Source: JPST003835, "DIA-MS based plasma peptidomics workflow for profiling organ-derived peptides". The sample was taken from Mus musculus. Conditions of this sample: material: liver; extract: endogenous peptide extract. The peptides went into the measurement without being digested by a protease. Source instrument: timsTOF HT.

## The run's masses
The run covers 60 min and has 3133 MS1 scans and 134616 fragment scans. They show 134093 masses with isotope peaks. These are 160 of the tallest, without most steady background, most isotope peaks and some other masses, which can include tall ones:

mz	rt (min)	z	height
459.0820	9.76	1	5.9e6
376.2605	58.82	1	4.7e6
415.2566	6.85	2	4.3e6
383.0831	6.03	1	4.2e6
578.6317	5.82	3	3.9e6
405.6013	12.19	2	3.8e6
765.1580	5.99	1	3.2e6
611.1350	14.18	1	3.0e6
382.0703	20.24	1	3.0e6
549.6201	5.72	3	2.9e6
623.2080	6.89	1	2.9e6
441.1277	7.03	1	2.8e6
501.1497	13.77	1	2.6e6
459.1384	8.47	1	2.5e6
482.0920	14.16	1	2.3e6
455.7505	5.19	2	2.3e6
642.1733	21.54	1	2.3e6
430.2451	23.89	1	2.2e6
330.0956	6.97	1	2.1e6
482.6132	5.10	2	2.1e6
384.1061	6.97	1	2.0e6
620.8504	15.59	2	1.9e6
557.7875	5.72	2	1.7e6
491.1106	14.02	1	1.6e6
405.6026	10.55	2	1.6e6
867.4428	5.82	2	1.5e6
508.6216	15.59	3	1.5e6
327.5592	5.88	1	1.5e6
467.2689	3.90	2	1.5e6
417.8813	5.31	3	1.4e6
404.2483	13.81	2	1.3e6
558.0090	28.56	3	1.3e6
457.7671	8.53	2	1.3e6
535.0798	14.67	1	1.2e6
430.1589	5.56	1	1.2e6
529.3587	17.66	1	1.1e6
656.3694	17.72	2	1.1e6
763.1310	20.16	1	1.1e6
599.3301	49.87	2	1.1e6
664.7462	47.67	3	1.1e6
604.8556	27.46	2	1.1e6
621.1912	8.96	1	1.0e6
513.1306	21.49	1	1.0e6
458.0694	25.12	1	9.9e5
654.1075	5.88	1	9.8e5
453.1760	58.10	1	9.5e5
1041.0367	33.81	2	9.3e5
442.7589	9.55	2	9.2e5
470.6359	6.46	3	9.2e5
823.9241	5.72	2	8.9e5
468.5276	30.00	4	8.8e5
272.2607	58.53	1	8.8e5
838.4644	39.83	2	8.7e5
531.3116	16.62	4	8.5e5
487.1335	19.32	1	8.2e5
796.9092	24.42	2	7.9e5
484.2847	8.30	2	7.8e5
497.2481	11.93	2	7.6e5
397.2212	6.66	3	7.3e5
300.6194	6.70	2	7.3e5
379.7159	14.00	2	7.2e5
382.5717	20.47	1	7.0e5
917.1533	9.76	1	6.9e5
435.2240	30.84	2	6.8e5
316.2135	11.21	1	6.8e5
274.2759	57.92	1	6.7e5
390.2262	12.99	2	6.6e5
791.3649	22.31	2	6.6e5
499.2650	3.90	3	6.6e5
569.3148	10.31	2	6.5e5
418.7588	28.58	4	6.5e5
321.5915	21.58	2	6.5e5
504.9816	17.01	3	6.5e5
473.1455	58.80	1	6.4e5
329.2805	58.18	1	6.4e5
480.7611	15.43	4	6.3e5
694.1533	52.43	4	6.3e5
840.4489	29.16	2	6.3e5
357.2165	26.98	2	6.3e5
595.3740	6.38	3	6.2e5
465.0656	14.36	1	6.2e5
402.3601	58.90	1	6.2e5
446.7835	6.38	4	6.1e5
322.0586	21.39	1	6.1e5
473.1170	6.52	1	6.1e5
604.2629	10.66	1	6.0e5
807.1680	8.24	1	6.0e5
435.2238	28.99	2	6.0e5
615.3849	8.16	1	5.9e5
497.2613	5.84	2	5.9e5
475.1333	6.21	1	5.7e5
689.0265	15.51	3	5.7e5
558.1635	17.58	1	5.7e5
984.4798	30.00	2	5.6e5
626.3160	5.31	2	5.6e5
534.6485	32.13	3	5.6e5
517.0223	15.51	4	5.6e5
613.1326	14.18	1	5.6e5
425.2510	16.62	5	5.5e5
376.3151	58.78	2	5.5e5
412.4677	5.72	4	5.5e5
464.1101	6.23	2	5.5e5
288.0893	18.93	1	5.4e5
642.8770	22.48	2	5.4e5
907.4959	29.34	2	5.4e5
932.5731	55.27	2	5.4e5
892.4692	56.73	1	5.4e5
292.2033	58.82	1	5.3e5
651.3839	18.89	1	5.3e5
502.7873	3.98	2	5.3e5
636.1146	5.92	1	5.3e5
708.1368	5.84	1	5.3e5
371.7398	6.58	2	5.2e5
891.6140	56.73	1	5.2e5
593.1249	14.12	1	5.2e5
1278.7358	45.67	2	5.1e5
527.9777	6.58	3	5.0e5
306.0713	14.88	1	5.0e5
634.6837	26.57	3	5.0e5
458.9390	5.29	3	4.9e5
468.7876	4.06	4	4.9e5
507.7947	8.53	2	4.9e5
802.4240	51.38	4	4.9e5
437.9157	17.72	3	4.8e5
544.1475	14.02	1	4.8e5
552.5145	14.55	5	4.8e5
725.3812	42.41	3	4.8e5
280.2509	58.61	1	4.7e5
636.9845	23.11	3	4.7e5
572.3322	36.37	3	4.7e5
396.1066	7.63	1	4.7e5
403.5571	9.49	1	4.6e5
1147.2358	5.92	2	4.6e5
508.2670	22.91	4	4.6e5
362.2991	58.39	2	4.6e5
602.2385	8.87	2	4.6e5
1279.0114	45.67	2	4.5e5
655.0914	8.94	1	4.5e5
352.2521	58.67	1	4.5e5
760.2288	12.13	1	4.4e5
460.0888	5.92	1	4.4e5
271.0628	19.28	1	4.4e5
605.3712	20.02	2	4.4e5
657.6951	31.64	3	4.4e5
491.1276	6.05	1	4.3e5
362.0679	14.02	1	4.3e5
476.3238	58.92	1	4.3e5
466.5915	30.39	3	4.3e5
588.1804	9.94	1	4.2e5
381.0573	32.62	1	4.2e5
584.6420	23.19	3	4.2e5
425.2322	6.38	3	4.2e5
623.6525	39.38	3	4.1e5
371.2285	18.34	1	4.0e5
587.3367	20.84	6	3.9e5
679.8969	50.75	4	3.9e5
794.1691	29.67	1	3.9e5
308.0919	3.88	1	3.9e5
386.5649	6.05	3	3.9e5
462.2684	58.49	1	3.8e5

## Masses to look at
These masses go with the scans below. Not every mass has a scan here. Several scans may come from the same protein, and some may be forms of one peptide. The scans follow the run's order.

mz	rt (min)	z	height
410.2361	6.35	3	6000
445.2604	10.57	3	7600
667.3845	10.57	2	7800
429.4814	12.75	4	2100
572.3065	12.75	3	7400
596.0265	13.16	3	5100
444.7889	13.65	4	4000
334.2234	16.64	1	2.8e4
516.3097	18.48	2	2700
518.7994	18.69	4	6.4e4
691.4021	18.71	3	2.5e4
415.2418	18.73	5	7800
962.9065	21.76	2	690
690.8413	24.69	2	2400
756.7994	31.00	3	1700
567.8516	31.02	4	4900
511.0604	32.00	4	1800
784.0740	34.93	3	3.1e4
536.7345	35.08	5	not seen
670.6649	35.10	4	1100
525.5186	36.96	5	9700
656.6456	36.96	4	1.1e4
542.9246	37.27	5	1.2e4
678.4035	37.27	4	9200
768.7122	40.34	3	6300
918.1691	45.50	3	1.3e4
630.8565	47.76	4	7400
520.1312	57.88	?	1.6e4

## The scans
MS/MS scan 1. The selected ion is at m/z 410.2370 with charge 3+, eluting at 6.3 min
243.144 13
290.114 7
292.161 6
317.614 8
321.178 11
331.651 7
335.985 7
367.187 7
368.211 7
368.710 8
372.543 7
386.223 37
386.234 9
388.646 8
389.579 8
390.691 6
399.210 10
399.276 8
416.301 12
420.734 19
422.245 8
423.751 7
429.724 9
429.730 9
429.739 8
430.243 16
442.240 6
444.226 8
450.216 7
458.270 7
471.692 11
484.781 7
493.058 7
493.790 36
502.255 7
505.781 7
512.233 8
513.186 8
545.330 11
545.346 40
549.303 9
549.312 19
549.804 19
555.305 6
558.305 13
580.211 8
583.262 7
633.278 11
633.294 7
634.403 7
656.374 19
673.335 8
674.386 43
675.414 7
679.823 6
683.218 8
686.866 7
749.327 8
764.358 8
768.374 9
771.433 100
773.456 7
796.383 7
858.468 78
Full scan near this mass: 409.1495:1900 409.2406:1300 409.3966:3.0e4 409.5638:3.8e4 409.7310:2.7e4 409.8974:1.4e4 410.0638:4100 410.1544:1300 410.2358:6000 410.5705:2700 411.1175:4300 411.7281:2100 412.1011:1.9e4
Peptide: LEKSPEEIKR (prob. 99%)
Annotated peaks:
243.144 13 ?
290.114 7 ?
292.161 6 ?
317.614 8 ?
321.178 11 ?
331.651 7 ?
335.985 7 ?
367.187 7 ?
368.211 7 ?
368.710 8 ?
372.543 7 y9^3
386.223 37 y6^2
386.234 9 ?
388.646 8 ?
389.579 8 ?
390.691 6 ?
399.210 10 ?
399.276 8 y3-17
416.301 12 y3
420.734 19 y7-18^2
422.245 8 ?
423.751 7 ?
429.724 9 ?
429.730 9 ?
429.739 8 y7^2
430.243 16 ?
442.240 6 ?
444.226 8 ?
450.216 7 ?
458.270 7 b4
471.692 11 ?
484.781 7 y8-18^2
493.058 7 ?
493.790 36 y8^2
502.255 7 ?
505.781 7 ?
512.233 8 ?
513.186 8 ?
545.330 11 ?
545.346 40 y4
549.303 9 y9-18^2
549.312 19 ?
549.804 19 ?
555.305 6 b5
558.305 13 y9^2
580.211 8 ?
583.262 7 ?
633.278 11 ?
633.294 7 ?
634.403 7 ?
656.374 19 y5-18
673.335 8 ?
674.386 43 y5
675.414 7 ?
679.823 6 ?
683.218 8 ?
686.866 7 ?
749.327 8 ?
764.358 8 ?
768.374 9 ?
771.433 100 y6
773.456 7 ?
796.383 7 b7-17
858.468 78 y7

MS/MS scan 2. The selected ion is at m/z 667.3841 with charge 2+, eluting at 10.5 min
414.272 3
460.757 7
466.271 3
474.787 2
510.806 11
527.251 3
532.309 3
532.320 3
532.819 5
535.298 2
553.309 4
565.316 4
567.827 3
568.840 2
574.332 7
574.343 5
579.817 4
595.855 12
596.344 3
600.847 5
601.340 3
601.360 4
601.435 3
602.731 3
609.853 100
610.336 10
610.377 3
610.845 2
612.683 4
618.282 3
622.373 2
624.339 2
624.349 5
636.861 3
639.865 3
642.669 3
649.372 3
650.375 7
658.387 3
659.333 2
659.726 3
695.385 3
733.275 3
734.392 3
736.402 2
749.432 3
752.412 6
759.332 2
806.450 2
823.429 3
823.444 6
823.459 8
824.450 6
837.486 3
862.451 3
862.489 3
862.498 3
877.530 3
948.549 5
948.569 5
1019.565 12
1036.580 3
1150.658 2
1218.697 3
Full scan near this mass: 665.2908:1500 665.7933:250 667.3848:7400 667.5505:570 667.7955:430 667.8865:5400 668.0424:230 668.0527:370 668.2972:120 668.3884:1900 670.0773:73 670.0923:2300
Peptide: AQAPKGAQAPVKAP (prob. 99%)
Annotated peaks:
414.272 3 y4
460.757 7 b10^2
466.271 3 ?
474.787 2 ?
510.806 11 ?
527.251 3 ?
532.309 3 ?
532.320 3 y11^2
532.819 5 ?
535.298 2 b6-18
553.309 4 b6
565.316 4 ?
567.827 3 y12^2
568.840 2 ?
574.332 7 b12^2
574.343 5 ?
579.817 4 ?
595.855 12 ?
596.344 3 ?
600.847 5 b13-18^2
601.340 3 b13-17^2
601.360 4 ?
601.435 3 ?
602.731 3 ?
609.853 100 b13^2
610.336 10 ?
610.377 3 ?
610.845 2 ?
612.683 4 ?
618.282 3 ?
622.373 2 ?
624.339 2 ?
624.349 5 b7
636.861 3 ?
639.865 3 ?
642.669 3 ?
649.372 3 ?
650.375 7 ?
658.387 3 parent-18^2
659.333 2 ?
659.726 3 ?
695.385 3 ?
733.275 3 ?
734.392 3 b8-18
736.402 2 ?
749.432 3 ?
752.412 6 b8
759.332 2 ?
806.450 2 ?
823.429 3 ?
823.444 6 b9
823.459 8 ?
824.450 6 b9 isotope
837.486 3 ?
862.451 3 ?
862.489 3 ?
862.498 3 ?
877.530 3 ?
948.549 5 ?
948.569 5 ?
1019.565 12 b11
1036.580 3 ?
1150.658 2 ?
1218.697 3 b13

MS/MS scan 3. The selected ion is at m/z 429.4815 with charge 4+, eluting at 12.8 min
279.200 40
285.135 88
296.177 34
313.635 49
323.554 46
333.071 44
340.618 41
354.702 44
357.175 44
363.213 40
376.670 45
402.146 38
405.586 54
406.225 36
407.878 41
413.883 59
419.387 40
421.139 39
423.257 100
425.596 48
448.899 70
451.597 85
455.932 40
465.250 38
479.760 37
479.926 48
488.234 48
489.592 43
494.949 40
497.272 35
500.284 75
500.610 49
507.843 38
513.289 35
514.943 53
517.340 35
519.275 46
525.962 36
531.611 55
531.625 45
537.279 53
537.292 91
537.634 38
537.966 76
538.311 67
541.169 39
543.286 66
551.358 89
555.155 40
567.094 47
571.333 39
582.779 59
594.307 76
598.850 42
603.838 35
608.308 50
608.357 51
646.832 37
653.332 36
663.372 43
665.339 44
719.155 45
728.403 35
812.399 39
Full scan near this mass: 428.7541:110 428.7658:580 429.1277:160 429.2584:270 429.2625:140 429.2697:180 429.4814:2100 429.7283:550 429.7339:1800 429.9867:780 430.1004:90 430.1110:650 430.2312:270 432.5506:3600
Peptide: SEFHKKFMEKYIK (prob. 95%)
Annotated peaks:
279.200 40 ?
285.135 88 ?
296.177 34 ?
313.635 49 ?
323.554 46 ?
333.071 44 ?
340.618 41 ?
354.702 44 ?
357.175 44 ?
363.213 40 ?
376.670 45 ?
402.146 38 ?
405.586 54 ?
406.225 36 y6^2
407.878 41 ?
413.883 59 ?
419.387 40 ?
421.139 39 ?
423.257 100 y3
425.596 48 ?
448.899 70 ?
451.597 85 ?
455.932 40 ?
465.250 38 ?
479.760 37 y7^2
479.926 48 ?
488.234 48 ?
489.592 43 ?
494.949 40 ?
497.272 35 ?
500.284 75 y11^3
500.610 49 ?
507.843 38 ?
513.289 35 ?
514.943 53 ?
517.340 35 ?
519.275 46 ?
525.962 36 ?
531.611 55 ?
531.625 45 ?
537.279 53 ?
537.292 91 ?
537.634 38 ?
537.966 76 ?
538.311 67 ?
541.169 39 ?
543.286 66 y12^3
551.358 89 y4
555.155 40 ?
567.094 47 ?
571.333 39 ?
582.779 59 b9^2
594.307 76 ?
598.850 42 y9-18^2
603.838 35 ?
608.308 50 ?
608.357 51 ?
646.832 37 b10^2
653.332 36 ?
663.372 43 y5-17
665.339 44 ?
719.155 45 ?
728.403 35 ?
812.399 39 ?

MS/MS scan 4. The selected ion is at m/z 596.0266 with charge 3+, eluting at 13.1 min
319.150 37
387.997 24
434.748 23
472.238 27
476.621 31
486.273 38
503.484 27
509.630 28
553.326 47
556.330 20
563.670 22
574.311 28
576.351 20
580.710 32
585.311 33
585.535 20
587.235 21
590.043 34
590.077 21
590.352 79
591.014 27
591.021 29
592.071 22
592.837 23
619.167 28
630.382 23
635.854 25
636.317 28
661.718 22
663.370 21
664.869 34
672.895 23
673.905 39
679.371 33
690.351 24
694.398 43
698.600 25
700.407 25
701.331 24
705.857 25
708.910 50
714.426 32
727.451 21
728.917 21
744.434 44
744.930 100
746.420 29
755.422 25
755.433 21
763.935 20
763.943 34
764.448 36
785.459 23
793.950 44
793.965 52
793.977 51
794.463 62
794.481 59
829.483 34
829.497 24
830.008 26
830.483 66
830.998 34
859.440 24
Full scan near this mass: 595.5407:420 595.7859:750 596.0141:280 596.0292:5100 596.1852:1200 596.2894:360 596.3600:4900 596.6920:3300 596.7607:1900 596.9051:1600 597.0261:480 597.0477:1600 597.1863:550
Peptide: KAVAASKERSGVSLAALK (prob. 90%)
Annotated peaks:
319.150 37 ?
387.997 24 ?
434.748 23 ?
472.238 27 ?
476.621 31 ?
486.273 38 ?
503.484 27 ?
509.630 28 ?
553.326 47 y17^3
556.330 20 ?
563.670 22 ?
574.311 28 ?
576.351 20 ?
580.710 32 ?
585.311 33 ?
585.535 20 ?
587.235 21 ?
590.043 34 ?
590.077 21 ?
590.352 79 parent-17^3
591.014 27 ?
591.021 29 ?
592.071 22 ?
592.837 23 b12^2
619.167 28 ?
630.382 23 ?
635.854 25 ?
636.317 28 ?
661.718 22 ?
663.370 21 ?
664.869 34 ?
672.895 23 ?
673.905 39 ?
679.371 33 ?
690.351 24 ?
694.398 43 ?
698.600 25 ?
700.407 25 y14-17^2
701.331 24 ?
705.857 25 ?
708.910 50 y14^2
714.426 32 ?
727.451 21 ?
728.917 21 ?
744.434 44 y15^2
744.930 100 ?
746.420 29 ?
755.422 25 b16-17^2
755.433 21 ?
763.935 20 b16^2
763.943 34 ?
764.448 36 ?
785.459 23 b8
793.950 44 ?
793.965 52 y16^2
793.977 51 ?
794.463 62 y16^2 isotope
794.481 59 ?
829.483 34 y17^2
829.497 24 ?
830.008 26 ?
830.483 66 ?
830.998 34 ?
859.440 24 ?

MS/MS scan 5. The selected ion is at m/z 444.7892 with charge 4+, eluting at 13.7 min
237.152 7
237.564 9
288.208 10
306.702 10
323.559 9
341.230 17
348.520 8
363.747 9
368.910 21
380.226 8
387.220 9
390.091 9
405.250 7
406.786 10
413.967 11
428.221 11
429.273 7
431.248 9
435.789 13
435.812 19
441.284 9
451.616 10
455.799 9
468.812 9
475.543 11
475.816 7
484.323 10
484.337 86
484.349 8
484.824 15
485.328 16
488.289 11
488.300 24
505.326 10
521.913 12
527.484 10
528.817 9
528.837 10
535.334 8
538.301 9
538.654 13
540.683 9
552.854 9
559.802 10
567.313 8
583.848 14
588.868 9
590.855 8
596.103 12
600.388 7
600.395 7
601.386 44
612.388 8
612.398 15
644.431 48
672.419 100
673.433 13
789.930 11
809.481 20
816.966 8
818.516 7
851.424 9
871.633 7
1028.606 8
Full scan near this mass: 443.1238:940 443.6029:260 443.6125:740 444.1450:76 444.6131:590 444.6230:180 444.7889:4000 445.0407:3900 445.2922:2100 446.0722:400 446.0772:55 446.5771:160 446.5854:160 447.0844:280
Peptide: RLAFIAHPKLGKRIR (prob. 99%)
Annotated peaks:
237.152 7 ?
237.564 9 ?
288.208 10 y2
306.702 10 y5-17^2
323.559 9 ?
341.230 17 b3
348.520 8 ?
363.747 9 ?
368.910 21 y9^3
380.226 8 ?
387.220 9 ?
390.091 9 ?
405.250 7 b7^2
406.786 10 ?
413.967 11 ?
428.221 11 ?
429.273 7 ?
431.248 9 ?
435.789 13 ?
435.812 19 ?
441.284 9 ?
451.616 10 ?
455.799 9 ?
468.812 9 ?
475.543 11 ?
475.816 7 y8-17^2
484.323 10 ?
484.337 86 y8^2
484.349 8 ?
484.824 15 ?
485.328 16 ?
488.289 11 ?
488.300 24 b4
505.326 10 ?
521.913 12 ?
527.484 10 ?
528.817 9 ?
528.837 10 ?
535.334 8 ?
538.301 9 ?
538.654 13 ?
540.683 9 y14^3
552.854 9 y9^2
559.802 10 ?
567.313 8 ?
583.848 14 ?
588.868 9 ?
590.855 8 ?
596.103 12 ?
600.388 7 ?
600.395 7 ?
601.386 44 b5
612.388 8 ?
612.398 15 y5-17
644.431 48 a6
672.419 100 b6
673.433 13 ?
789.930 11 ?
809.481 20 b7
816.966 8 ?
818.516 7 ?
851.424 9 ?
871.633 7 ?
1028.606 8 ?

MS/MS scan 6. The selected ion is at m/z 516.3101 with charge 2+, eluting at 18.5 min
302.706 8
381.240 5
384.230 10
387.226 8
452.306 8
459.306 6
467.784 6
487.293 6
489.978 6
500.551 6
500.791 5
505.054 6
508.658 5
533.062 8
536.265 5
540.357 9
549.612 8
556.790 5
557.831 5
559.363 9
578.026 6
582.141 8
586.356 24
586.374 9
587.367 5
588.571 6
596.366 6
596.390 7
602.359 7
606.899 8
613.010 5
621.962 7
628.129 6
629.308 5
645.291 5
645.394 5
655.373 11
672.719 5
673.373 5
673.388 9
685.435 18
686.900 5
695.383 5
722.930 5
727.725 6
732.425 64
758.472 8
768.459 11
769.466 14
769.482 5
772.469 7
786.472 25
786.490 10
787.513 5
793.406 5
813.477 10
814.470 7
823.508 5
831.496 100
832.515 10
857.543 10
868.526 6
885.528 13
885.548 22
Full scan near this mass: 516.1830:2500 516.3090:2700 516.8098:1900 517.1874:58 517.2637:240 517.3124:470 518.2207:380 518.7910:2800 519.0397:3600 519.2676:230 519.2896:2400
Peptide: SLVSKGTLVQ (prob. 99%)
Annotated peaks:
302.706 8 ?
381.240 5 ?
384.230 10 ?
387.226 8 b4
452.306 8 ?
459.306 6 ?
467.784 6 ?
487.293 6 ?
489.978 6 ?
500.551 6 ?
500.791 5 ?
505.054 6 ?
508.658 5 ?
533.062 8 ?
536.265 5 ?
540.357 9 ?
549.612 8 ?
556.790 5 ?
557.831 5 ?
559.363 9 ?
578.026 6 ?
582.141 8 ?
586.356 24 ?
586.374 9 ?
587.367 5 ?
588.571 6 ?
596.366 6 ?
596.390 7 ?
602.359 7 ?
606.899 8 ?
613.010 5 ?
621.962 7 ?
628.129 6 ?
629.308 5 ?
645.291 5 ?
645.394 5 y6
655.373 11 b7-18
672.719 5 ?
673.373 5 ?
673.388 9 b7
685.435 18 ?
686.900 5 ?
695.383 5 ?
722.930 5 ?
727.725 6 ?
732.425 64 y7
758.472 8 ?
768.459 11 b8-18
769.466 14 ?
769.482 5 ?
772.469 7 ?
786.472 25 b8
786.490 10 ?
787.513 5 ?
793.406 5 ?
813.477 10 y8-18
814.470 7 y8-17
823.508 5 ?
831.496 100 y8
832.515 10 ?
857.543 10 a9
868.526 6 ?
885.528 13 ?
885.548 22 b9

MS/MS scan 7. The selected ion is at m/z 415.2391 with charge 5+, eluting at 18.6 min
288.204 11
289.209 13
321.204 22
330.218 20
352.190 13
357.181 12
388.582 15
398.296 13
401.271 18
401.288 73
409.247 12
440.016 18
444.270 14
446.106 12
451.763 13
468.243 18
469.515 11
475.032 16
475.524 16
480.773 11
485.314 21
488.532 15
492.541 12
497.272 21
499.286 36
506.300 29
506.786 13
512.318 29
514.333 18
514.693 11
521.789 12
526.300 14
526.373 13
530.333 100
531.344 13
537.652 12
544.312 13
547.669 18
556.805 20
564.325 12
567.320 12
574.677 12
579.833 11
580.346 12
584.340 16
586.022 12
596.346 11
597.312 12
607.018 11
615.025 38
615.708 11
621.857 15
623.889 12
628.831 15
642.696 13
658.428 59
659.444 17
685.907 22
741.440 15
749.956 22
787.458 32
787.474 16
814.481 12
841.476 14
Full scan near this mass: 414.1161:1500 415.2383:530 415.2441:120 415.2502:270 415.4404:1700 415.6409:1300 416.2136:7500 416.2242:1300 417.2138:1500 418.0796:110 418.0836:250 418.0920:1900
Peptide: SAASKEKKLDQVEKELLR (prob. 99%)
Annotated peaks:
288.204 11 y2
289.209 13 ?
321.204 22 y5-17^2
330.218 20 ?
352.190 13 ?
357.181 12 int LDQ
388.582 15 ?
398.296 13 ?
401.271 18 ?
401.288 73 y3
409.247 12 ?
440.016 18 ?
444.270 14 ?
446.106 12 ?
451.763 13 ?
468.243 18 ?
469.515 11 ?
475.032 16 ?
475.524 16 ?
480.773 11 ?
485.314 21 int KKLD
488.532 15 ?
492.541 12 ?
497.272 21 ?
499.286 36 y8-17^2
506.300 29 ?
506.786 13 ?
512.318 29 y4-18
514.333 18 ?
514.693 11 ?
521.789 12 ?
526.300 14 ?
526.373 13 ?
530.333 100 y4
531.344 13 ?
537.652 12 ?
544.312 13 ?
547.669 18 ?
556.805 20 y9-17^2
564.325 12 ?
567.320 12 ?
574.677 12 ?
579.833 11 ?
580.346 12 ?
584.340 16 ?
586.022 12 y14^3
596.346 11 ?
597.312 12 ?
607.018 11 ?
615.025 38 y15^3
615.708 11 ?
621.857 15 y10^2
623.889 12 ?
628.831 15 ?
642.696 13 ?
658.428 59 y5
659.444 17 ?
685.907 22 y11^2
741.440 15 y12-17^2
749.956 22 y12^2
787.458 32 ?
787.474 16 y6
814.481 12 y13^2
841.476 14 ?

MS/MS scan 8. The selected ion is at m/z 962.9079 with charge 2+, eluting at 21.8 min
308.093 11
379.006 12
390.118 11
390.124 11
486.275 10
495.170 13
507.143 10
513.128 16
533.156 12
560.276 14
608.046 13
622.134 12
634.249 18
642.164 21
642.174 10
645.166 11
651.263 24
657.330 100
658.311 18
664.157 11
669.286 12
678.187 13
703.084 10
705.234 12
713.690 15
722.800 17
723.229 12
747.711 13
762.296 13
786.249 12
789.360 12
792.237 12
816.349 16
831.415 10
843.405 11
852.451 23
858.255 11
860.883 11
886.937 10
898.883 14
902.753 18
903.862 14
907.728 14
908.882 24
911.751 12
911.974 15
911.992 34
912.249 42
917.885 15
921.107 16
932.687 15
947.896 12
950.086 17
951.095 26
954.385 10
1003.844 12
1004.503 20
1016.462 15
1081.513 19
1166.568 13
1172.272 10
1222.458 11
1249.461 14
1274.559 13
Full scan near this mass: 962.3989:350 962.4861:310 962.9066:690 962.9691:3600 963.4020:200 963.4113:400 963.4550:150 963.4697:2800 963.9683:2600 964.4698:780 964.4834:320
Peptide: no confident match

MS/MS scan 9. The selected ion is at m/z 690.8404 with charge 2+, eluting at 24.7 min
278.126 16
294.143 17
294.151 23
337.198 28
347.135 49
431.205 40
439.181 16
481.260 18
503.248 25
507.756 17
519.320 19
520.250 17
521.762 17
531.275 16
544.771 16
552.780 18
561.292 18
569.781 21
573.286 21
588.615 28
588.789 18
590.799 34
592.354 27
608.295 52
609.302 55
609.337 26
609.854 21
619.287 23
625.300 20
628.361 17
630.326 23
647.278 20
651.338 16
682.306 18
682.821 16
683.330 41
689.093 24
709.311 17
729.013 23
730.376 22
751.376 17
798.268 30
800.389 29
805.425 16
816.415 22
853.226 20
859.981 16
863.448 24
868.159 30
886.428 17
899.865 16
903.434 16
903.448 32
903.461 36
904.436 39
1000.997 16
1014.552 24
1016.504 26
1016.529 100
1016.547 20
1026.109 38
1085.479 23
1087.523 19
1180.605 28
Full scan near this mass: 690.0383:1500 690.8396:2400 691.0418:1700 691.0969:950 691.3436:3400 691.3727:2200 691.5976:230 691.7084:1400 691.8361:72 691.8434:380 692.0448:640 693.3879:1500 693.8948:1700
Peptide: NSYLSWKAHQF (prob. 99%)
Annotated peaks:
278.126 16 ?
294.143 17 y2
294.151 23 ?
337.198 28 int KAH
347.135 49 b3-18
431.205 40 y3
439.181 16 ?
481.260 18 ?
503.248 25 ?
507.756 17 ?
519.320 19 ?
520.250 17 ?
521.762 17 ?
531.275 16 ?
544.771 16 ?
552.780 18 ?
561.292 18 ?
569.781 21 ?
573.286 21 ?
588.615 28 ?
588.789 18 ?
590.799 34 ?
592.354 27 ?
608.295 52 b10^2
609.302 55 ?
609.337 26 ?
609.854 21 ?
619.287 23 ?
625.300 20 y10-17^2
628.361 17 ?
630.326 23 y5
647.278 20 ?
651.338 16 ?
682.306 18 ?
682.821 16 ?
683.330 41 ?
689.093 24 ?
709.311 17 ?
729.013 23 ?
730.376 22 ?
751.376 17 ?
798.268 30 ?
800.389 29 ?
805.425 16 ?
816.415 22 y6
853.226 20 ?
859.981 16 ?
863.448 24 ?
868.159 30 ?
886.428 17 y7-17
899.865 16 ?
903.434 16 ?
903.448 32 y7
903.461 36 ?
904.436 39 ?
1000.997 16 ?
1014.552 24 ?
1016.504 26 ?
1016.529 100 y8
1016.547 20 ?
1026.109 38 ?
1085.479 23 ?
1087.523 19 b9
1180.605 28 ?

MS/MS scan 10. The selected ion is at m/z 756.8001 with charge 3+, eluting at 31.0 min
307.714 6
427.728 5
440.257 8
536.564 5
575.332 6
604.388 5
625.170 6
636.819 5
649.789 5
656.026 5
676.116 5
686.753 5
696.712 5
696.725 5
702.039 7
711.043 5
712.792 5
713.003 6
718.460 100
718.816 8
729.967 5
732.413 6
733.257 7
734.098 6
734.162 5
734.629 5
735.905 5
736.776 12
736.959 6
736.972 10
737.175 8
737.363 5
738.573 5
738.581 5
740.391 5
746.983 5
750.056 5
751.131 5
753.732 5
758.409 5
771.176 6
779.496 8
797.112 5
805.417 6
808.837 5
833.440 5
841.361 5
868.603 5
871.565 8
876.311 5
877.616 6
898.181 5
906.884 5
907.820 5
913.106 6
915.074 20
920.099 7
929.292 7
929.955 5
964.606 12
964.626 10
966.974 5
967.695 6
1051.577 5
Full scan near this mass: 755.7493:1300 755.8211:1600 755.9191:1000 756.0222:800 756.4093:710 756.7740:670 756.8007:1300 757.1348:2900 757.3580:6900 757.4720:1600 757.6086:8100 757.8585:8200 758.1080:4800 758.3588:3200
Peptide: DPKVSLAVLNPYIKRTVKVK (prob. 90%)
Annotated peaks:
307.714 6 ?
427.728 5 ?
440.257 8 b4
536.564 5 ?
575.332 6 ?
604.388 5 ?
625.170 6 ?
636.819 5 ?
649.789 5 ?
656.026 5 ?
676.116 5 ?
686.753 5 ?
696.712 5 ?
696.725 5 ?
702.039 7 ?
711.043 5 ?
712.792 5 ?
713.003 6 ?
718.460 100 y19^3
718.816 8 ?
729.967 5 y12^2
732.413 6 ?
733.257 7 ?
734.098 6 ?
734.162 5 ?
734.629 5 ?
735.905 5 ?
736.776 12 ?
736.959 6 ?
736.972 10 ?
737.175 8 ?
737.363 5 ?
738.573 5 ?
738.581 5 ?
740.391 5 ?
746.983 5 ?
750.056 5 ?
751.131 5 parent-17^3
753.732 5 ?
758.409 5 ?
771.176 6 ?
779.496 8 y13^2
797.112 5 ?
805.417 6 ?
808.837 5 ?
833.440 5 ?
841.361 5 ?
868.603 5 ?
871.565 8 y15^2
876.311 5 ?
877.616 6 ?
898.181 5 ?
906.884 5 ?
907.820 5 ?
913.106 6 ?
915.074 20 y16^2
920.099 7 ?
929.292 7 ?
929.955 5 ?
964.606 12 y17^2
964.626 10 ?
966.974 5 ?
967.695 6 ?
1051.577 5 ?

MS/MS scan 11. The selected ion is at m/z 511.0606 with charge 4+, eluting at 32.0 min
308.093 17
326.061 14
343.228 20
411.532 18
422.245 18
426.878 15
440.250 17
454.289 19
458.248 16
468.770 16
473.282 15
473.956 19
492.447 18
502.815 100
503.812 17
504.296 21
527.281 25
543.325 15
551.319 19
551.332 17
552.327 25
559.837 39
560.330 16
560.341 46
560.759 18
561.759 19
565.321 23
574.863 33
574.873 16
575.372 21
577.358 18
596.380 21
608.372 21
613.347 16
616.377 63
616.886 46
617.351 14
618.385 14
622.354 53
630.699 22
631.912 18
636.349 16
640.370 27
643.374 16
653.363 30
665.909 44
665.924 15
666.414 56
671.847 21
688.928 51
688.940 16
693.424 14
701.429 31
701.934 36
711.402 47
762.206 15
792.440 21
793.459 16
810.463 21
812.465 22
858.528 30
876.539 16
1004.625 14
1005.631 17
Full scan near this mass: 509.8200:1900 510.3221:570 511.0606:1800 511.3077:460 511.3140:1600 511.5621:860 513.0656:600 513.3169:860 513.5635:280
Against scan 10, this peptide measures about 227.17 Da lighter. The peaks in common include that scan's b4. Moved by the same mass, divided by the ion's charge: that scan's y12^2 to 616.377 (y10^2 here), y13^2 to 665.909 (y11^2 here).
Peptide: DPKVSLAVLNPYIKRTVK (prob. 90%)
Annotated peaks:
308.093 17 ?
326.061 14 ?
343.228 20 ?
411.532 18 ?
422.245 18 b4-18
426.878 15 ?
440.250 17 b4
454.289 19 y7^2
458.248 16 ?
468.770 16 ?
473.282 15 ?
473.956 19 ?
492.447 18 ?
502.815 100 y8^2
503.812 17 ?
504.296 21 ?
527.281 25 b5
543.325 15 ?
551.319 19 y9-17^2
551.332 17 ?
552.327 25 ?
559.837 39 y9^2
560.330 16 ?
560.341 46 y9^2 isotope
560.759 18 ?
561.759 19 ?
565.321 23 ?
574.863 33 ?
574.873 16 ?
575.372 21 ?
577.358 18 ?
596.380 21 ?
608.372 21 ?
613.347 16 ?
616.377 63 y10^2
616.886 46 ?
617.351 14 ?
618.385 14 ?
622.354 53 b6-18
630.699 22 ?
631.912 18 ?
636.349 16 ?
640.370 27 b6
643.374 16 ?
653.363 30 ?
665.909 44 y11^2
665.924 15 ?
666.414 56 y11^2 isotope
671.847 21 ?
688.928 51 ?
688.940 16 ?
693.424 14 ?
701.429 31 y12^2
701.934 36 y12^2 isotope
711.402 47 b7
762.206 15 ?
792.440 21 ?
793.459 16 ?
810.463 21 b8
812.465 22 ?
858.528 30 ?
876.539 16 ?
1004.625 14 y8
1005.631 17 y8 isotope

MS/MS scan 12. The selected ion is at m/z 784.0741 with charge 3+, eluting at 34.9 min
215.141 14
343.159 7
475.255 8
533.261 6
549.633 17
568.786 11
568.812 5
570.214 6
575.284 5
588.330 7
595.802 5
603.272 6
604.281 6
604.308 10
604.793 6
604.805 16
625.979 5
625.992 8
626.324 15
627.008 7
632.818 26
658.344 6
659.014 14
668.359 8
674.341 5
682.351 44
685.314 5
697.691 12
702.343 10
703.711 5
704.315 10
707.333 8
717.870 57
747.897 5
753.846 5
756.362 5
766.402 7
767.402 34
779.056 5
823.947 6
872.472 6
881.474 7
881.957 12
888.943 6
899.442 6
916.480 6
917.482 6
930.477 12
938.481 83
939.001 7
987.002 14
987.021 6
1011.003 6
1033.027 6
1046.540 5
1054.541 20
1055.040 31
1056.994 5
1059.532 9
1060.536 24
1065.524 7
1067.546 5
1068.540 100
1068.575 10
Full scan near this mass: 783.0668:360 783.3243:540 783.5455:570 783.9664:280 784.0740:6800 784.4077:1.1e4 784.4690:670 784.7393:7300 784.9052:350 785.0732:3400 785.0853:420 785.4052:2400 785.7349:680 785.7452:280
Peptide: TKAVEHADGGVAAGVAVLDNPYPV (prob. 99%)
Annotated peaks:
215.141 14 y2
343.159 7 int LDN
475.255 8 y4
533.261 6 b11^2
549.633 17 ?
568.786 11 b12^2
568.812 5 ?
570.214 6 ?
575.284 5 ?
588.330 7 ?
595.802 5 b13-17^2
603.272 6 ?
604.281 6 ?
604.308 10 b13^2
604.793 6 ?
604.805 16 ?
625.979 5 ?
625.992 8 ?
626.324 15 ?
627.008 7 ?
632.818 26 b14^2
658.344 6 ?
659.014 14 ?
668.359 8 ?
674.341 5 ?
682.351 44 b15^2
685.314 5 ?
697.691 12 ?
702.343 10 ?
703.711 5 ?
704.315 10 y6
707.333 8 ?
717.870 57 b16^2
747.897 5 ?
753.846 5 ?
756.362 5 ?
766.402 7 ?
767.402 34 b17^2
779.056 5 ?
823.947 6 b18^2
872.472 6 ?
881.474 7 ?
881.957 12 ?
888.943 6 ?
899.442 6 y8-17
916.480 6 y8
917.482 6 y8 isotope
930.477 12 ?
938.481 83 b20^2
939.001 7 ?
987.002 14 b21^2
987.021 6 ?
1011.003 6 ?
1033.027 6 ?
1046.540 5 ?
1054.541 20 ?
1055.040 31 ?
1056.994 5 ?
1059.532 9 b22-18^2
1060.536 24 ?
1065.524 7 b11
1067.546 5 ?
1068.540 100 b22^2
1068.575 10 y10-18

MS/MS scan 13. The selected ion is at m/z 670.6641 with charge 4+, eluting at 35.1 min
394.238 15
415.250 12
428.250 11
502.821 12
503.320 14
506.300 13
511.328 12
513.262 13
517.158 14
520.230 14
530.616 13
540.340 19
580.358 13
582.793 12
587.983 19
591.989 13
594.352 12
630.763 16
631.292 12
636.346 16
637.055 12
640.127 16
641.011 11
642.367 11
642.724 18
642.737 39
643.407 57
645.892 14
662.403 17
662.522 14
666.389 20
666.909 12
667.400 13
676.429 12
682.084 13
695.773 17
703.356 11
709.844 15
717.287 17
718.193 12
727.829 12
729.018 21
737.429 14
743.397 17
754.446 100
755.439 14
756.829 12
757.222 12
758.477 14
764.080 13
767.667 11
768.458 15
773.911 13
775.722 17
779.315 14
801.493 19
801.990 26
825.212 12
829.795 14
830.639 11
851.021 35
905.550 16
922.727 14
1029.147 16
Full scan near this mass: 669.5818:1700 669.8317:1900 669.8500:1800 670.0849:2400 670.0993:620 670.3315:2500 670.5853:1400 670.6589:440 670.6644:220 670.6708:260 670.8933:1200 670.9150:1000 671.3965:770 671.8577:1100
Peptide: VGQLLKDPKVSLAVLNPYIKRTVK (prob. 90%)
Annotated peaks:
394.238 15 ?
415.250 12 ?
428.250 11 ?
502.821 12 y8^2
503.320 14 y4
506.300 13 ?
511.328 12 b5
513.262 13 ?
517.158 14 ?
520.230 14 ?
530.616 13 ?
540.340 19 ?
580.358 13 ?
582.793 12 ?
587.983 19 ?
591.989 13 ?
594.352 12 ?
630.763 16 ?
631.292 12 ?
636.346 16 ?
637.055 12 ?
640.127 16 ?
641.011 11 ?
642.367 11 ?
642.724 18 ?
642.737 39 y17^3
643.407 57 ?
645.892 14 ?
662.403 17 ?
662.522 14 ?
666.389 20 ?
666.909 12 b13-17^2
667.400 13 ?
676.429 12 ?
682.084 13 ?
695.773 17 ?
703.356 11 ?
709.844 15 ?
717.287 17 ?
718.193 12 ?
727.829 12 ?
729.018 21 ?
737.429 14 b7-17
743.397 17 ?
754.446 100 b7
755.439 14 ?
756.829 12 ?
757.222 12 ?
758.477 14 ?
764.080 13 ?
767.667 11 ?
768.458 15 ?
773.911 13 ?
775.722 17 ?
779.315 14 ?
801.493 19 y14^2
801.990 26 y14^2 isotope
825.212 12 ?
829.795 14 ?
830.639 11 ?
851.021 35 y15^2
905.550 16 ?
922.727 14 ?
1029.147 16 ?

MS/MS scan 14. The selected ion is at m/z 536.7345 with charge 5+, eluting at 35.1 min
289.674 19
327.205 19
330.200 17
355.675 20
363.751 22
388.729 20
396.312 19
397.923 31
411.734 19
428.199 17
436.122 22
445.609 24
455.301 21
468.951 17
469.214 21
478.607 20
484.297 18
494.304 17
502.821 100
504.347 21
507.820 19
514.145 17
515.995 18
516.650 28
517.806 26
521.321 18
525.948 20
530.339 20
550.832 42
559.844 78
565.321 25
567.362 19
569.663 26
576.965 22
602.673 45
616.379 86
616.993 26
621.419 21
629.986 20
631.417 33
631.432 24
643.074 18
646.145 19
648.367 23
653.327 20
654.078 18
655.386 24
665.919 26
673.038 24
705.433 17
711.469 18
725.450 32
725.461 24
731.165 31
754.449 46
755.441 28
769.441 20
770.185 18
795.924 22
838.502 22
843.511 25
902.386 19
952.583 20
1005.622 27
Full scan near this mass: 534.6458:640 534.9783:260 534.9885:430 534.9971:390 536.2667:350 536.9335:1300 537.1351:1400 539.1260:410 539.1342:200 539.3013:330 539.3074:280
Against scan 11, this peptide measures about 638.42 Da heavier. Recurring here: scan 11's y8^2, y9^2, y10^2 and y11^2.
Peptide: VGQLLKDPKVSLAVLNPYIKRTVK (prob. 90%)
Annotated peaks:
289.674 19 ?
327.205 19 b9^3
330.200 17 y3-17
355.675 20 ?
363.751 22 y6-18^2
388.729 20 ?
396.312 19 ?
397.923 31 ?
411.734 19 ?
428.199 17 ?
436.122 22 ?
445.609 24 ?
455.301 21 ?
468.951 17 ?
469.214 21 ?
478.607 20 ?
484.297 18 ?
494.304 17 b5-17
502.821 100 y8^2
504.347 21 ?
507.820 19 ?
514.145 17 ?
515.995 18 ?
516.650 28 ?
517.806 26 ?
521.321 18 b15^3
525.948 20 ?
530.339 20 ?
550.832 42 y9-18^2
559.844 78 y9^2
565.321 25 ?
567.362 19 ?
569.663 26 ?
576.965 22 ?
602.673 45 ?
616.379 86 y10^2
616.993 26 ?
621.419 21 b6-18
629.986 20 ?
631.417 33 ?
631.432 24 y5
643.074 18 ?
646.145 19 ?
648.367 23 ?
653.327 20 ?
654.078 18 ?
655.386 24 ?
665.919 26 y11^2
673.038 24 ?
705.433 17 ?
711.469 18 ?
725.450 32 ?
725.461 24 ?
731.165 31 ?
754.449 46 b7
755.441 28 ?
769.441 20 ?
770.185 18 ?
795.924 22 ?
838.502 22 b16^2
843.511 25 ?
902.386 19 ?
952.583 20 ?
1005.622 27 ?

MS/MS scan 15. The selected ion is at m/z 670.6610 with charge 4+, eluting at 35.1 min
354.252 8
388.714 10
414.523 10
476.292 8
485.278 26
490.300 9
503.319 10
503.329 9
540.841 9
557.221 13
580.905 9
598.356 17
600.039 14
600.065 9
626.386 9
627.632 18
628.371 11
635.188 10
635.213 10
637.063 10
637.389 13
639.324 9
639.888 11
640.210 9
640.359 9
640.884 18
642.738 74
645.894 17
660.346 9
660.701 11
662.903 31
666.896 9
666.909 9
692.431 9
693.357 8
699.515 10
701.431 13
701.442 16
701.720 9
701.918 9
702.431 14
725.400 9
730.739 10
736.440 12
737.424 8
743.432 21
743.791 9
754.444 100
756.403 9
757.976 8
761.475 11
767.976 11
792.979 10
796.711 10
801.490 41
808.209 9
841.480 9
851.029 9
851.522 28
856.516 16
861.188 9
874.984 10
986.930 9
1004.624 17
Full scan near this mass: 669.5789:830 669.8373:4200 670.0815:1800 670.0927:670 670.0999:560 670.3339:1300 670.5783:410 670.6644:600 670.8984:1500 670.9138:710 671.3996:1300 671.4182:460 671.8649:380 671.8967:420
The same precursor as scan 13 and at about the same time. Recurring here: scan 13's b7, y4, y14^2, y15^2 and y17^3.
Peptide: VGQLLKDPKVSLAVLNPYIKRTVK (prob. 90%)
Annotated peaks:
354.252 8 ?
388.714 10 ?
414.523 10 ?
476.292 8 ?
485.278 26 ?
490.300 9 b9^2
503.319 10 ?
503.329 9 y4
540.841 9 ?
557.221 13 ?
580.905 9 ?
598.356 17 ?
600.039 14 ?
600.065 9 ?
626.386 9 ?
627.632 18 ?
628.371 11 ?
635.188 10 ?
635.213 10 ?
637.063 10 ?
637.389 13 ?
639.324 9 ?
639.888 11 b12^2
640.210 9 ?
640.359 9 ?
640.884 18 ?
642.738 74 y17^3
645.894 17 y23^4
660.346 9 ?
660.701 11 ?
662.903 31 ?
666.896 9 b13-17^2
666.909 9 ?
692.431 9 y12-18^2
693.357 8 ?
699.515 10 ?
701.431 13 y12^2
701.442 16 ?
701.720 9 ?
701.918 9 ?
702.431 14 ?
725.400 9 ?
730.739 10 ?
736.440 12 b7-18
737.424 8 b7-17
743.432 21 ?
743.791 9 ?
754.444 100 b7
756.403 9 ?
757.976 8 y13^2
761.475 11 y20^3
767.976 11 ?
792.979 10 y14-17^2
796.711 10 ?
801.490 41 y14^2
808.209 9 ?
841.480 9 ?
851.029 9 y15^2
851.522 28 ?
856.516 16 ?
861.188 9 ?
874.984 10 ?
986.930 9 ?
1004.624 17 y8

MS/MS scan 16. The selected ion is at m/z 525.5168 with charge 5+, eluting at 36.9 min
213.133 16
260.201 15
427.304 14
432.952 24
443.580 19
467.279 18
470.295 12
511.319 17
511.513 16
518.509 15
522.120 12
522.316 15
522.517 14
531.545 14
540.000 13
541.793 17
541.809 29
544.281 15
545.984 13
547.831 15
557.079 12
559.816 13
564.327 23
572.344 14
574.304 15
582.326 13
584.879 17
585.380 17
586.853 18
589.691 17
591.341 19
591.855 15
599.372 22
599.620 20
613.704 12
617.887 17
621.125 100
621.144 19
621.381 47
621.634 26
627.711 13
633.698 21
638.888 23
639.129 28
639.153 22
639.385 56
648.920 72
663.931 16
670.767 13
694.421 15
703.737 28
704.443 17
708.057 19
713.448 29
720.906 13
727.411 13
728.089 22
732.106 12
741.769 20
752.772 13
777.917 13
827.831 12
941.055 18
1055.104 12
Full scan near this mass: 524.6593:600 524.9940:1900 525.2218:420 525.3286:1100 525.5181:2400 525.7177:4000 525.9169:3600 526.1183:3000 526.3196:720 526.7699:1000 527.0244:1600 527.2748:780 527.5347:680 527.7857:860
Peptide: AASKEKKLDQVEKELLRVGQLLK (prob. 90%)
Annotated peaks:
213.133 16 ?
260.201 15 y2
427.304 14 ?
432.952 24 y11^3
443.580 19 ?
467.279 18 ?
470.295 12 ?
511.319 17 ?
511.513 16 ?
518.509 15 ?
522.120 12 parent-17^5
522.316 15 parent-17^5 isotope
522.517 14 parent-17^5 2nd isotope
531.545 14 ?
540.000 13 ?
541.793 17 b10-17^2
541.809 29 ?
544.281 15 ?
545.984 13 ?
547.831 15 ?
557.079 12 ?
559.816 13 ?
564.327 23 ?
572.344 14 ?
574.304 15 ?
582.326 13 ?
584.879 17 y10^2
585.380 17 y10^2 isotope
586.853 18 ?
589.691 17 ?
591.341 19 b11-17^2
591.855 15 ?
599.372 22 ?
599.620 20 ?
613.704 12 ?
617.887 17 ?
621.125 100 ?
621.144 19 ?
621.381 47 ?
621.634 26 ?
627.711 13 y16^3
633.698 21 ?
638.888 23 ?
639.129 28 ?
639.153 22 ?
639.385 56 ?
648.920 72 y11^2
663.931 16 ?
670.767 13 ?
694.421 15 ?
703.737 28 ?
704.443 17 y12-18^2
708.057 19 ?
713.448 29 y12^2
720.906 13 ?
727.411 13 ?
728.089 22 ?
732.106 12 ?
741.769 20 ?
752.772 13 ?
777.917 13 ?
827.831 12 y21^3
941.055 18 y16^2
1055.104 12 ?

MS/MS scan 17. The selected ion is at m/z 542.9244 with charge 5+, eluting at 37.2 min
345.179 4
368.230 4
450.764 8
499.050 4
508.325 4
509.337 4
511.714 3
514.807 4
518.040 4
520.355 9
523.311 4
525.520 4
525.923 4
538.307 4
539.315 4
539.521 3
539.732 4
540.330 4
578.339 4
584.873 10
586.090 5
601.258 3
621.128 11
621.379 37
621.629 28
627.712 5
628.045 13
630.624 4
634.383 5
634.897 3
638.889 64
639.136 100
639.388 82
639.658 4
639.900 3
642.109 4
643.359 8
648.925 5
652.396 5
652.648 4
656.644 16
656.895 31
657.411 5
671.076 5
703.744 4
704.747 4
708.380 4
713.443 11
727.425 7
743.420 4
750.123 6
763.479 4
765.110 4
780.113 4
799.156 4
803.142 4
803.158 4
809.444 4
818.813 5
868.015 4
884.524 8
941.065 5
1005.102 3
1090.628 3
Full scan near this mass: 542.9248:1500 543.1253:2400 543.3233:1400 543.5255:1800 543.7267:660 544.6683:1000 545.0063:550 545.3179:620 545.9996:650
Against scan 16, this peptide measures about 87.04 Da heavier. The peaks in common include scan 16's y10^2, y11^2, y12^2, y16^2 and y16^3.
Peptide: SAASKEKKLDQVEKELLRVGQLLK (prob. 90%)
Annotated peaks:
345.179 4 ?
368.230 4 ?
450.764 8 ?
499.050 4 ?
508.325 4 ?
509.337 4 ?
511.714 3 ?
514.807 4 ?
518.040 4 ?
520.355 9 y9^2
523.311 4 ?
525.520 4 y23^5
525.923 4 ?
538.307 4 ?
539.315 4 parent-18^5
539.521 3 parent-17^5
539.732 4 ?
540.330 4 ?
578.339 4 ?
584.873 10 y10^2
586.090 5 ?
601.258 3 ?
621.128 11 ?
621.379 37 ?
621.629 28 ?
627.712 5 y16^3
628.045 13 ?
630.624 4 ?
634.383 5 ?
634.897 3 ?
638.889 64 ?
639.136 100 ?
639.388 82 ?
639.658 4 ?
639.900 3 ?
642.109 4 ?
643.359 8 b12^2
648.925 5 y11^2
652.396 5 ?
652.648 4 ?
656.644 16 ?
656.895 31 ?
657.411 5 ?
671.076 5 ?
703.744 4 ?
704.747 4 ?
708.380 4 ?
713.443 11 y12^2
727.425 7 ?
743.420 4 ?
750.123 6 ?
763.479 4 ?
765.110 4 ?
780.113 4 b21^3
799.156 4 ?
803.142 4 ?
803.158 4 ?
809.444 4 ?
818.813 5 ?
868.015 4 ?
884.524 8 y15^2
941.065 5 y16^2
1005.102 3 y17^2
1090.628 3 ?

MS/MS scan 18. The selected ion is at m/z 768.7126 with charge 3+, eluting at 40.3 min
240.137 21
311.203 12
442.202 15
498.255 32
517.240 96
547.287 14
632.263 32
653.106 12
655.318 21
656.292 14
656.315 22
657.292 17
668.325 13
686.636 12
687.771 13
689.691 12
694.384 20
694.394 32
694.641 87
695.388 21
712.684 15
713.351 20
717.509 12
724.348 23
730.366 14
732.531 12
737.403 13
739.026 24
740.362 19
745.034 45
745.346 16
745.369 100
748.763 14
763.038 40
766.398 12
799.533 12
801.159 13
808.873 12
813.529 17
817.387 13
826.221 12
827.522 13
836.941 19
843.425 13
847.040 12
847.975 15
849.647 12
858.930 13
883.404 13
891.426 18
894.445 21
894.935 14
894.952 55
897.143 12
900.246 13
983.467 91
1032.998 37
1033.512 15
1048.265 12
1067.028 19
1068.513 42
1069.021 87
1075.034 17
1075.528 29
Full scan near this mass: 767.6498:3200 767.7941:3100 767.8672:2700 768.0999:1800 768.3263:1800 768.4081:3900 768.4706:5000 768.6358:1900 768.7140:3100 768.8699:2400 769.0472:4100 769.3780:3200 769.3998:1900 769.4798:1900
Peptide: APAVGQFWHVTDLHLDPTYH (prob. 99%)
Annotated peaks:
240.137 21 b3
311.203 12 ?
442.202 15 ?
498.255 32 y8^2
517.240 96 y4
547.287 14 b10^2
632.263 32 y5
653.106 12 ?
655.318 21 b12^2
656.292 14 ?
656.315 22 ?
657.292 17 ?
668.325 13 ?
686.636 12 ?
687.771 13 ?
689.691 12 ?
694.384 20 ?
694.394 32 ?
694.641 87 ?
695.388 21 ?
712.684 15 y18^3
713.351 20 ?
717.509 12 ?
724.348 23 y12^2
730.366 14 ?
732.531 12 ?
737.403 13 ?
739.026 24 ?
740.362 19 ?
745.034 45 y19^3
745.346 16 y6
745.369 100 y19^3 isotope
748.763 14 ?
763.038 40 parent-17^3
766.398 12 ?
799.533 12 ?
801.159 13 ?
808.873 12 ?
813.529 17 ?
817.387 13 y13^2
826.221 12 ?
827.522 13 ?
836.941 19 b15^2
843.425 13 ?
847.040 12 ?
847.975 15 ?
849.647 12 ?
858.930 13 ?
883.404 13 ?
891.426 18 ?
894.445 21 b16^2
894.935 14 ?
894.952 55 ?
897.143 12 ?
900.246 13 ?
983.467 91 y16^2
1032.998 37 y17^2
1033.512 15 ?
1048.265 12 ?
1067.028 19 ?
1068.513 42 y18^2
1069.021 87 y18^2 isotope
1075.034 17 b19^2
1075.528 29 b10-18

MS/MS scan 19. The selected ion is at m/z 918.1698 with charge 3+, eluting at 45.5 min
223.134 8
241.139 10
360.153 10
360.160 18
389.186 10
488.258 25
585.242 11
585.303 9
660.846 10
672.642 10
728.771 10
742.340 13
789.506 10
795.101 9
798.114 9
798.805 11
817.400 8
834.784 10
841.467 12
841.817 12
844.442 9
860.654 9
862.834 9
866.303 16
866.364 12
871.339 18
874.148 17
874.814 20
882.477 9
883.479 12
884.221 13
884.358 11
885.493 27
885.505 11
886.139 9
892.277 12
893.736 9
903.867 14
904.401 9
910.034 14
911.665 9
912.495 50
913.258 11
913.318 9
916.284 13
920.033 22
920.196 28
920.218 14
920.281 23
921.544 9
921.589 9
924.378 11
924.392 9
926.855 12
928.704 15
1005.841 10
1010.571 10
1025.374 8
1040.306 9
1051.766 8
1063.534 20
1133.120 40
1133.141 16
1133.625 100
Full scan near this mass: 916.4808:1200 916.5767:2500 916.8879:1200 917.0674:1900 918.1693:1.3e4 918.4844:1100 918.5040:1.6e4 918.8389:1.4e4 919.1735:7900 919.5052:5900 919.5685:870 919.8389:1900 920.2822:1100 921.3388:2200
Peptide: VMEKPSPLLVGREFVRQYYTLLN (prob. 60%)
Annotated peaks:
223.134 8 ?
241.139 10 ?
360.153 10 ?
360.160 18 b3
389.186 10 int MEK
488.258 25 b4
585.242 11 ?
585.303 9 b5
660.846 10 ?
672.642 10 ?
728.771 10 ?
742.340 13 ?
789.506 10 ?
795.101 9 ?
798.114 9 ?
798.805 11 ?
817.400 8 ?
834.784 10 ?
841.467 12 y21^3
841.817 12 ?
844.442 9 ?
860.654 9 ?
862.834 9 ?
866.303 16 ?
866.364 12 ?
871.339 18 ?
874.148 17 ?
874.814 20 ?
882.477 9 b8
883.479 12 ?
884.221 13 ?
884.358 11 ?
885.493 27 ?
885.505 11 ?
886.139 9 ?
892.277 12 ?
893.736 9 ?
903.867 14 ?
904.401 9 ?
910.034 14 ?
911.665 9 ?
912.495 50 parent-17^3
913.258 11 ?
913.318 9 ?
916.284 13 ?
920.033 22 b16^2
920.196 28 ?
920.218 14 ?
920.281 23 ?
921.544 9 ?
921.589 9 ?
924.378 11 ?
924.392 9 ?
926.855 12 ?
928.704 15 ?
1005.841 10 ?
1010.571 10 ?
1025.374 8 ?
1040.306 9 ?
1051.766 8 ?
1063.534 20 ?
1133.120 40 y19^2
1133.141 16 ?
1133.625 100 b11-18

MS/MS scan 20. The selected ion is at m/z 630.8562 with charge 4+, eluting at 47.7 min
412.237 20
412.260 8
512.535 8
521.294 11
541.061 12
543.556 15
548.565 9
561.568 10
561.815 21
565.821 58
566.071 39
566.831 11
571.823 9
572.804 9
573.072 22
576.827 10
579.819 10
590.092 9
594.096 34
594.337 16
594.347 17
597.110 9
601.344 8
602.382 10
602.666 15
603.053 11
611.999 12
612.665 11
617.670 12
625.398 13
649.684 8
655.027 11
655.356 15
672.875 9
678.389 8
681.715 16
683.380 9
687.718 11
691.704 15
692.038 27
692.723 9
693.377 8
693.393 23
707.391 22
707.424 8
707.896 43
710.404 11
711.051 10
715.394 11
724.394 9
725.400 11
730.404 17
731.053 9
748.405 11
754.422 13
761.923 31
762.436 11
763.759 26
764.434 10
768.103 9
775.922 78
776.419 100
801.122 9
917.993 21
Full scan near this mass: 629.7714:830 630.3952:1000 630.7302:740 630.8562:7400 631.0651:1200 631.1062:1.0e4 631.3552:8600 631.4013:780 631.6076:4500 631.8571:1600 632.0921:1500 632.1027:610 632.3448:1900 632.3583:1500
Peptide: (+42.01)-ALWRAYQRALAAHPWKVQVLT (prob. 85%)
Annotated peaks:
412.237 20 ?
412.260 8 ?
512.535 8 ?
521.294 11 ?
541.061 12 ?
543.556 15 ?
548.565 9 ?
561.568 10 ?
561.815 21 ?
565.821 58 ?
566.071 39 ?
566.831 11 ?
571.823 9 ?
572.804 9 ?
573.072 22 ?
576.827 10 ?
579.819 10 b9^2
590.092 9 ?
594.096 34 ?
594.337 16 ?
594.347 17 ?
597.110 9 ?
601.344 8 ?
602.382 10 ?
602.666 15 ?
603.053 11 ?
611.999 12 b15^3
612.665 11 ?
617.670 12 ?
625.398 13 ?
649.684 8 ?
655.027 11 ?
655.356 15 ?
672.875 9 ?
678.389 8 ?
681.715 16 ?
683.380 9 ?
687.718 11 b17^3
691.704 15 ?
692.038 27 ?
692.723 9 ?
693.377 8 ?
693.393 23 ?
707.391 22 b12^2
707.424 8 ?
707.896 43 ?
710.404 11 ?
711.051 10 ?
715.394 11 ?
724.394 9 ?
725.400 11 ?
730.404 17 b18^3
731.053 9 ?
748.405 11 ?
754.422 13 ?
761.923 31 ?
762.436 11 ?
763.759 26 ?
764.434 10 ?
768.103 9 ?
775.922 78 b13^2
776.419 100 b13^2 isotope
801.122 9 b20^3
917.993 21 ?

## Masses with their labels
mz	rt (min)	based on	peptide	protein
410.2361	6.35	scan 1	LEKSPEEIKR	Mpst
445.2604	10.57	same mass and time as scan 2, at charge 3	AQAPKGAQAPVKAP	Rpl29
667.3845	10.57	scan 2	AQAPKGAQAPVKAP	Rpl29
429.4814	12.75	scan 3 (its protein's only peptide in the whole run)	SEFHKKFMEKYIK	Cwc15 (rests on one peptide)
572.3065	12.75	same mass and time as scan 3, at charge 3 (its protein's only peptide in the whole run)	SEFHKKFMEKYIK	Cwc15 (rests on one peptide)
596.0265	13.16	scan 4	KAVAASKERSGVSLAALK	H1-4 (or a close relative)
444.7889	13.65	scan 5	RLAFIAHPKLGKRIR	Rpl29
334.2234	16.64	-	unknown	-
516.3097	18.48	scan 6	SLVSKGTLVQ	H1-4 (or a close relative)
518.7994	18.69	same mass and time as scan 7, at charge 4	SAASKEKKLDQVEKELLR	Atp5po
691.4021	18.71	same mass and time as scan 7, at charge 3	SAASKEKKLDQVEKELLR	Atp5po
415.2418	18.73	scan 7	SAASKEKKLDQVEKELLR	Atp5po
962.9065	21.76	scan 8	unknown	-
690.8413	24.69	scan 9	NSYLSWKAHQF	Mpv17
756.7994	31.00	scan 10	DPKVSLAVLNPYIKRTVKVK	Atp5po
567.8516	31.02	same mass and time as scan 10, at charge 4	DPKVSLAVLNPYIKRTVKVK	Atp5po
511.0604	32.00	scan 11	DPKVSLAVLNPYIKRTVK	Atp5po
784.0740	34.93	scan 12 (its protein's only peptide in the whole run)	TKAVEHADGGVAAGVAVLDNPYPV	Gss (rests on one peptide)
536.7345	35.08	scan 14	VGQLLKDPKVSLAVLNPYIKRTVK	Atp5po
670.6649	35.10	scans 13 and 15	VGQLLKDPKVSLAVLNPYIKRTVK	Atp5po
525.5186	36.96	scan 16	AASKEKKLDQVEKELLRVGQLLK	Atp5po
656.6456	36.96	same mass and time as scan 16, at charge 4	AASKEKKLDQVEKELLRVGQLLK	Atp5po
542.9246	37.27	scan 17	SAASKEKKLDQVEKELLRVGQLLK	Atp5po
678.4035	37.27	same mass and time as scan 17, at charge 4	SAASKEKKLDQVEKELLRVGQLLK	Atp5po
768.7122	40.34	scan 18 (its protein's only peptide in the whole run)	APAVGQFWHVTDLHLDPTYH	Smpdl3a (rests on one peptide)
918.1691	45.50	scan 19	VMEKPSPLLVGREFVRQYYTLLN (uncertain)	G3bp1 (or a close relative), if the peptide is right
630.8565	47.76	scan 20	(+42.01)-ALWRAYQRALAAHPWKVQVLT	Mpv17
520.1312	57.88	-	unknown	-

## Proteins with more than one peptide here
- Scans 2 and 5: 2 peptides of Large ribosomal subunit protein eL29 (Rpl29, P47915). These scans cover residues 93-107 and 147-160 of its 160 residues.
- Scans 4 and 6: 2 peptides of Histone H1.4 (H1-4, P43274). These scans cover residues 46-63 and 86-95 of its 219 residues. Each could also come from a close relative.
- Scans 7, 10, 11, 13, 14, 15, 16 and 17: 6 peptides of ATP synthase peripheral stalk subunit OSCP, mitochondrial (Atp5po, Q9DB20). These scans cover residues 47-90 of its 213 residues.
- Scans 9 and 20: 2 peptides of Mitochondrial inner membrane protein Mpv17 (Mpv17, P19258). These scans cover residues 2-22 and 166-176 of its 176 residues.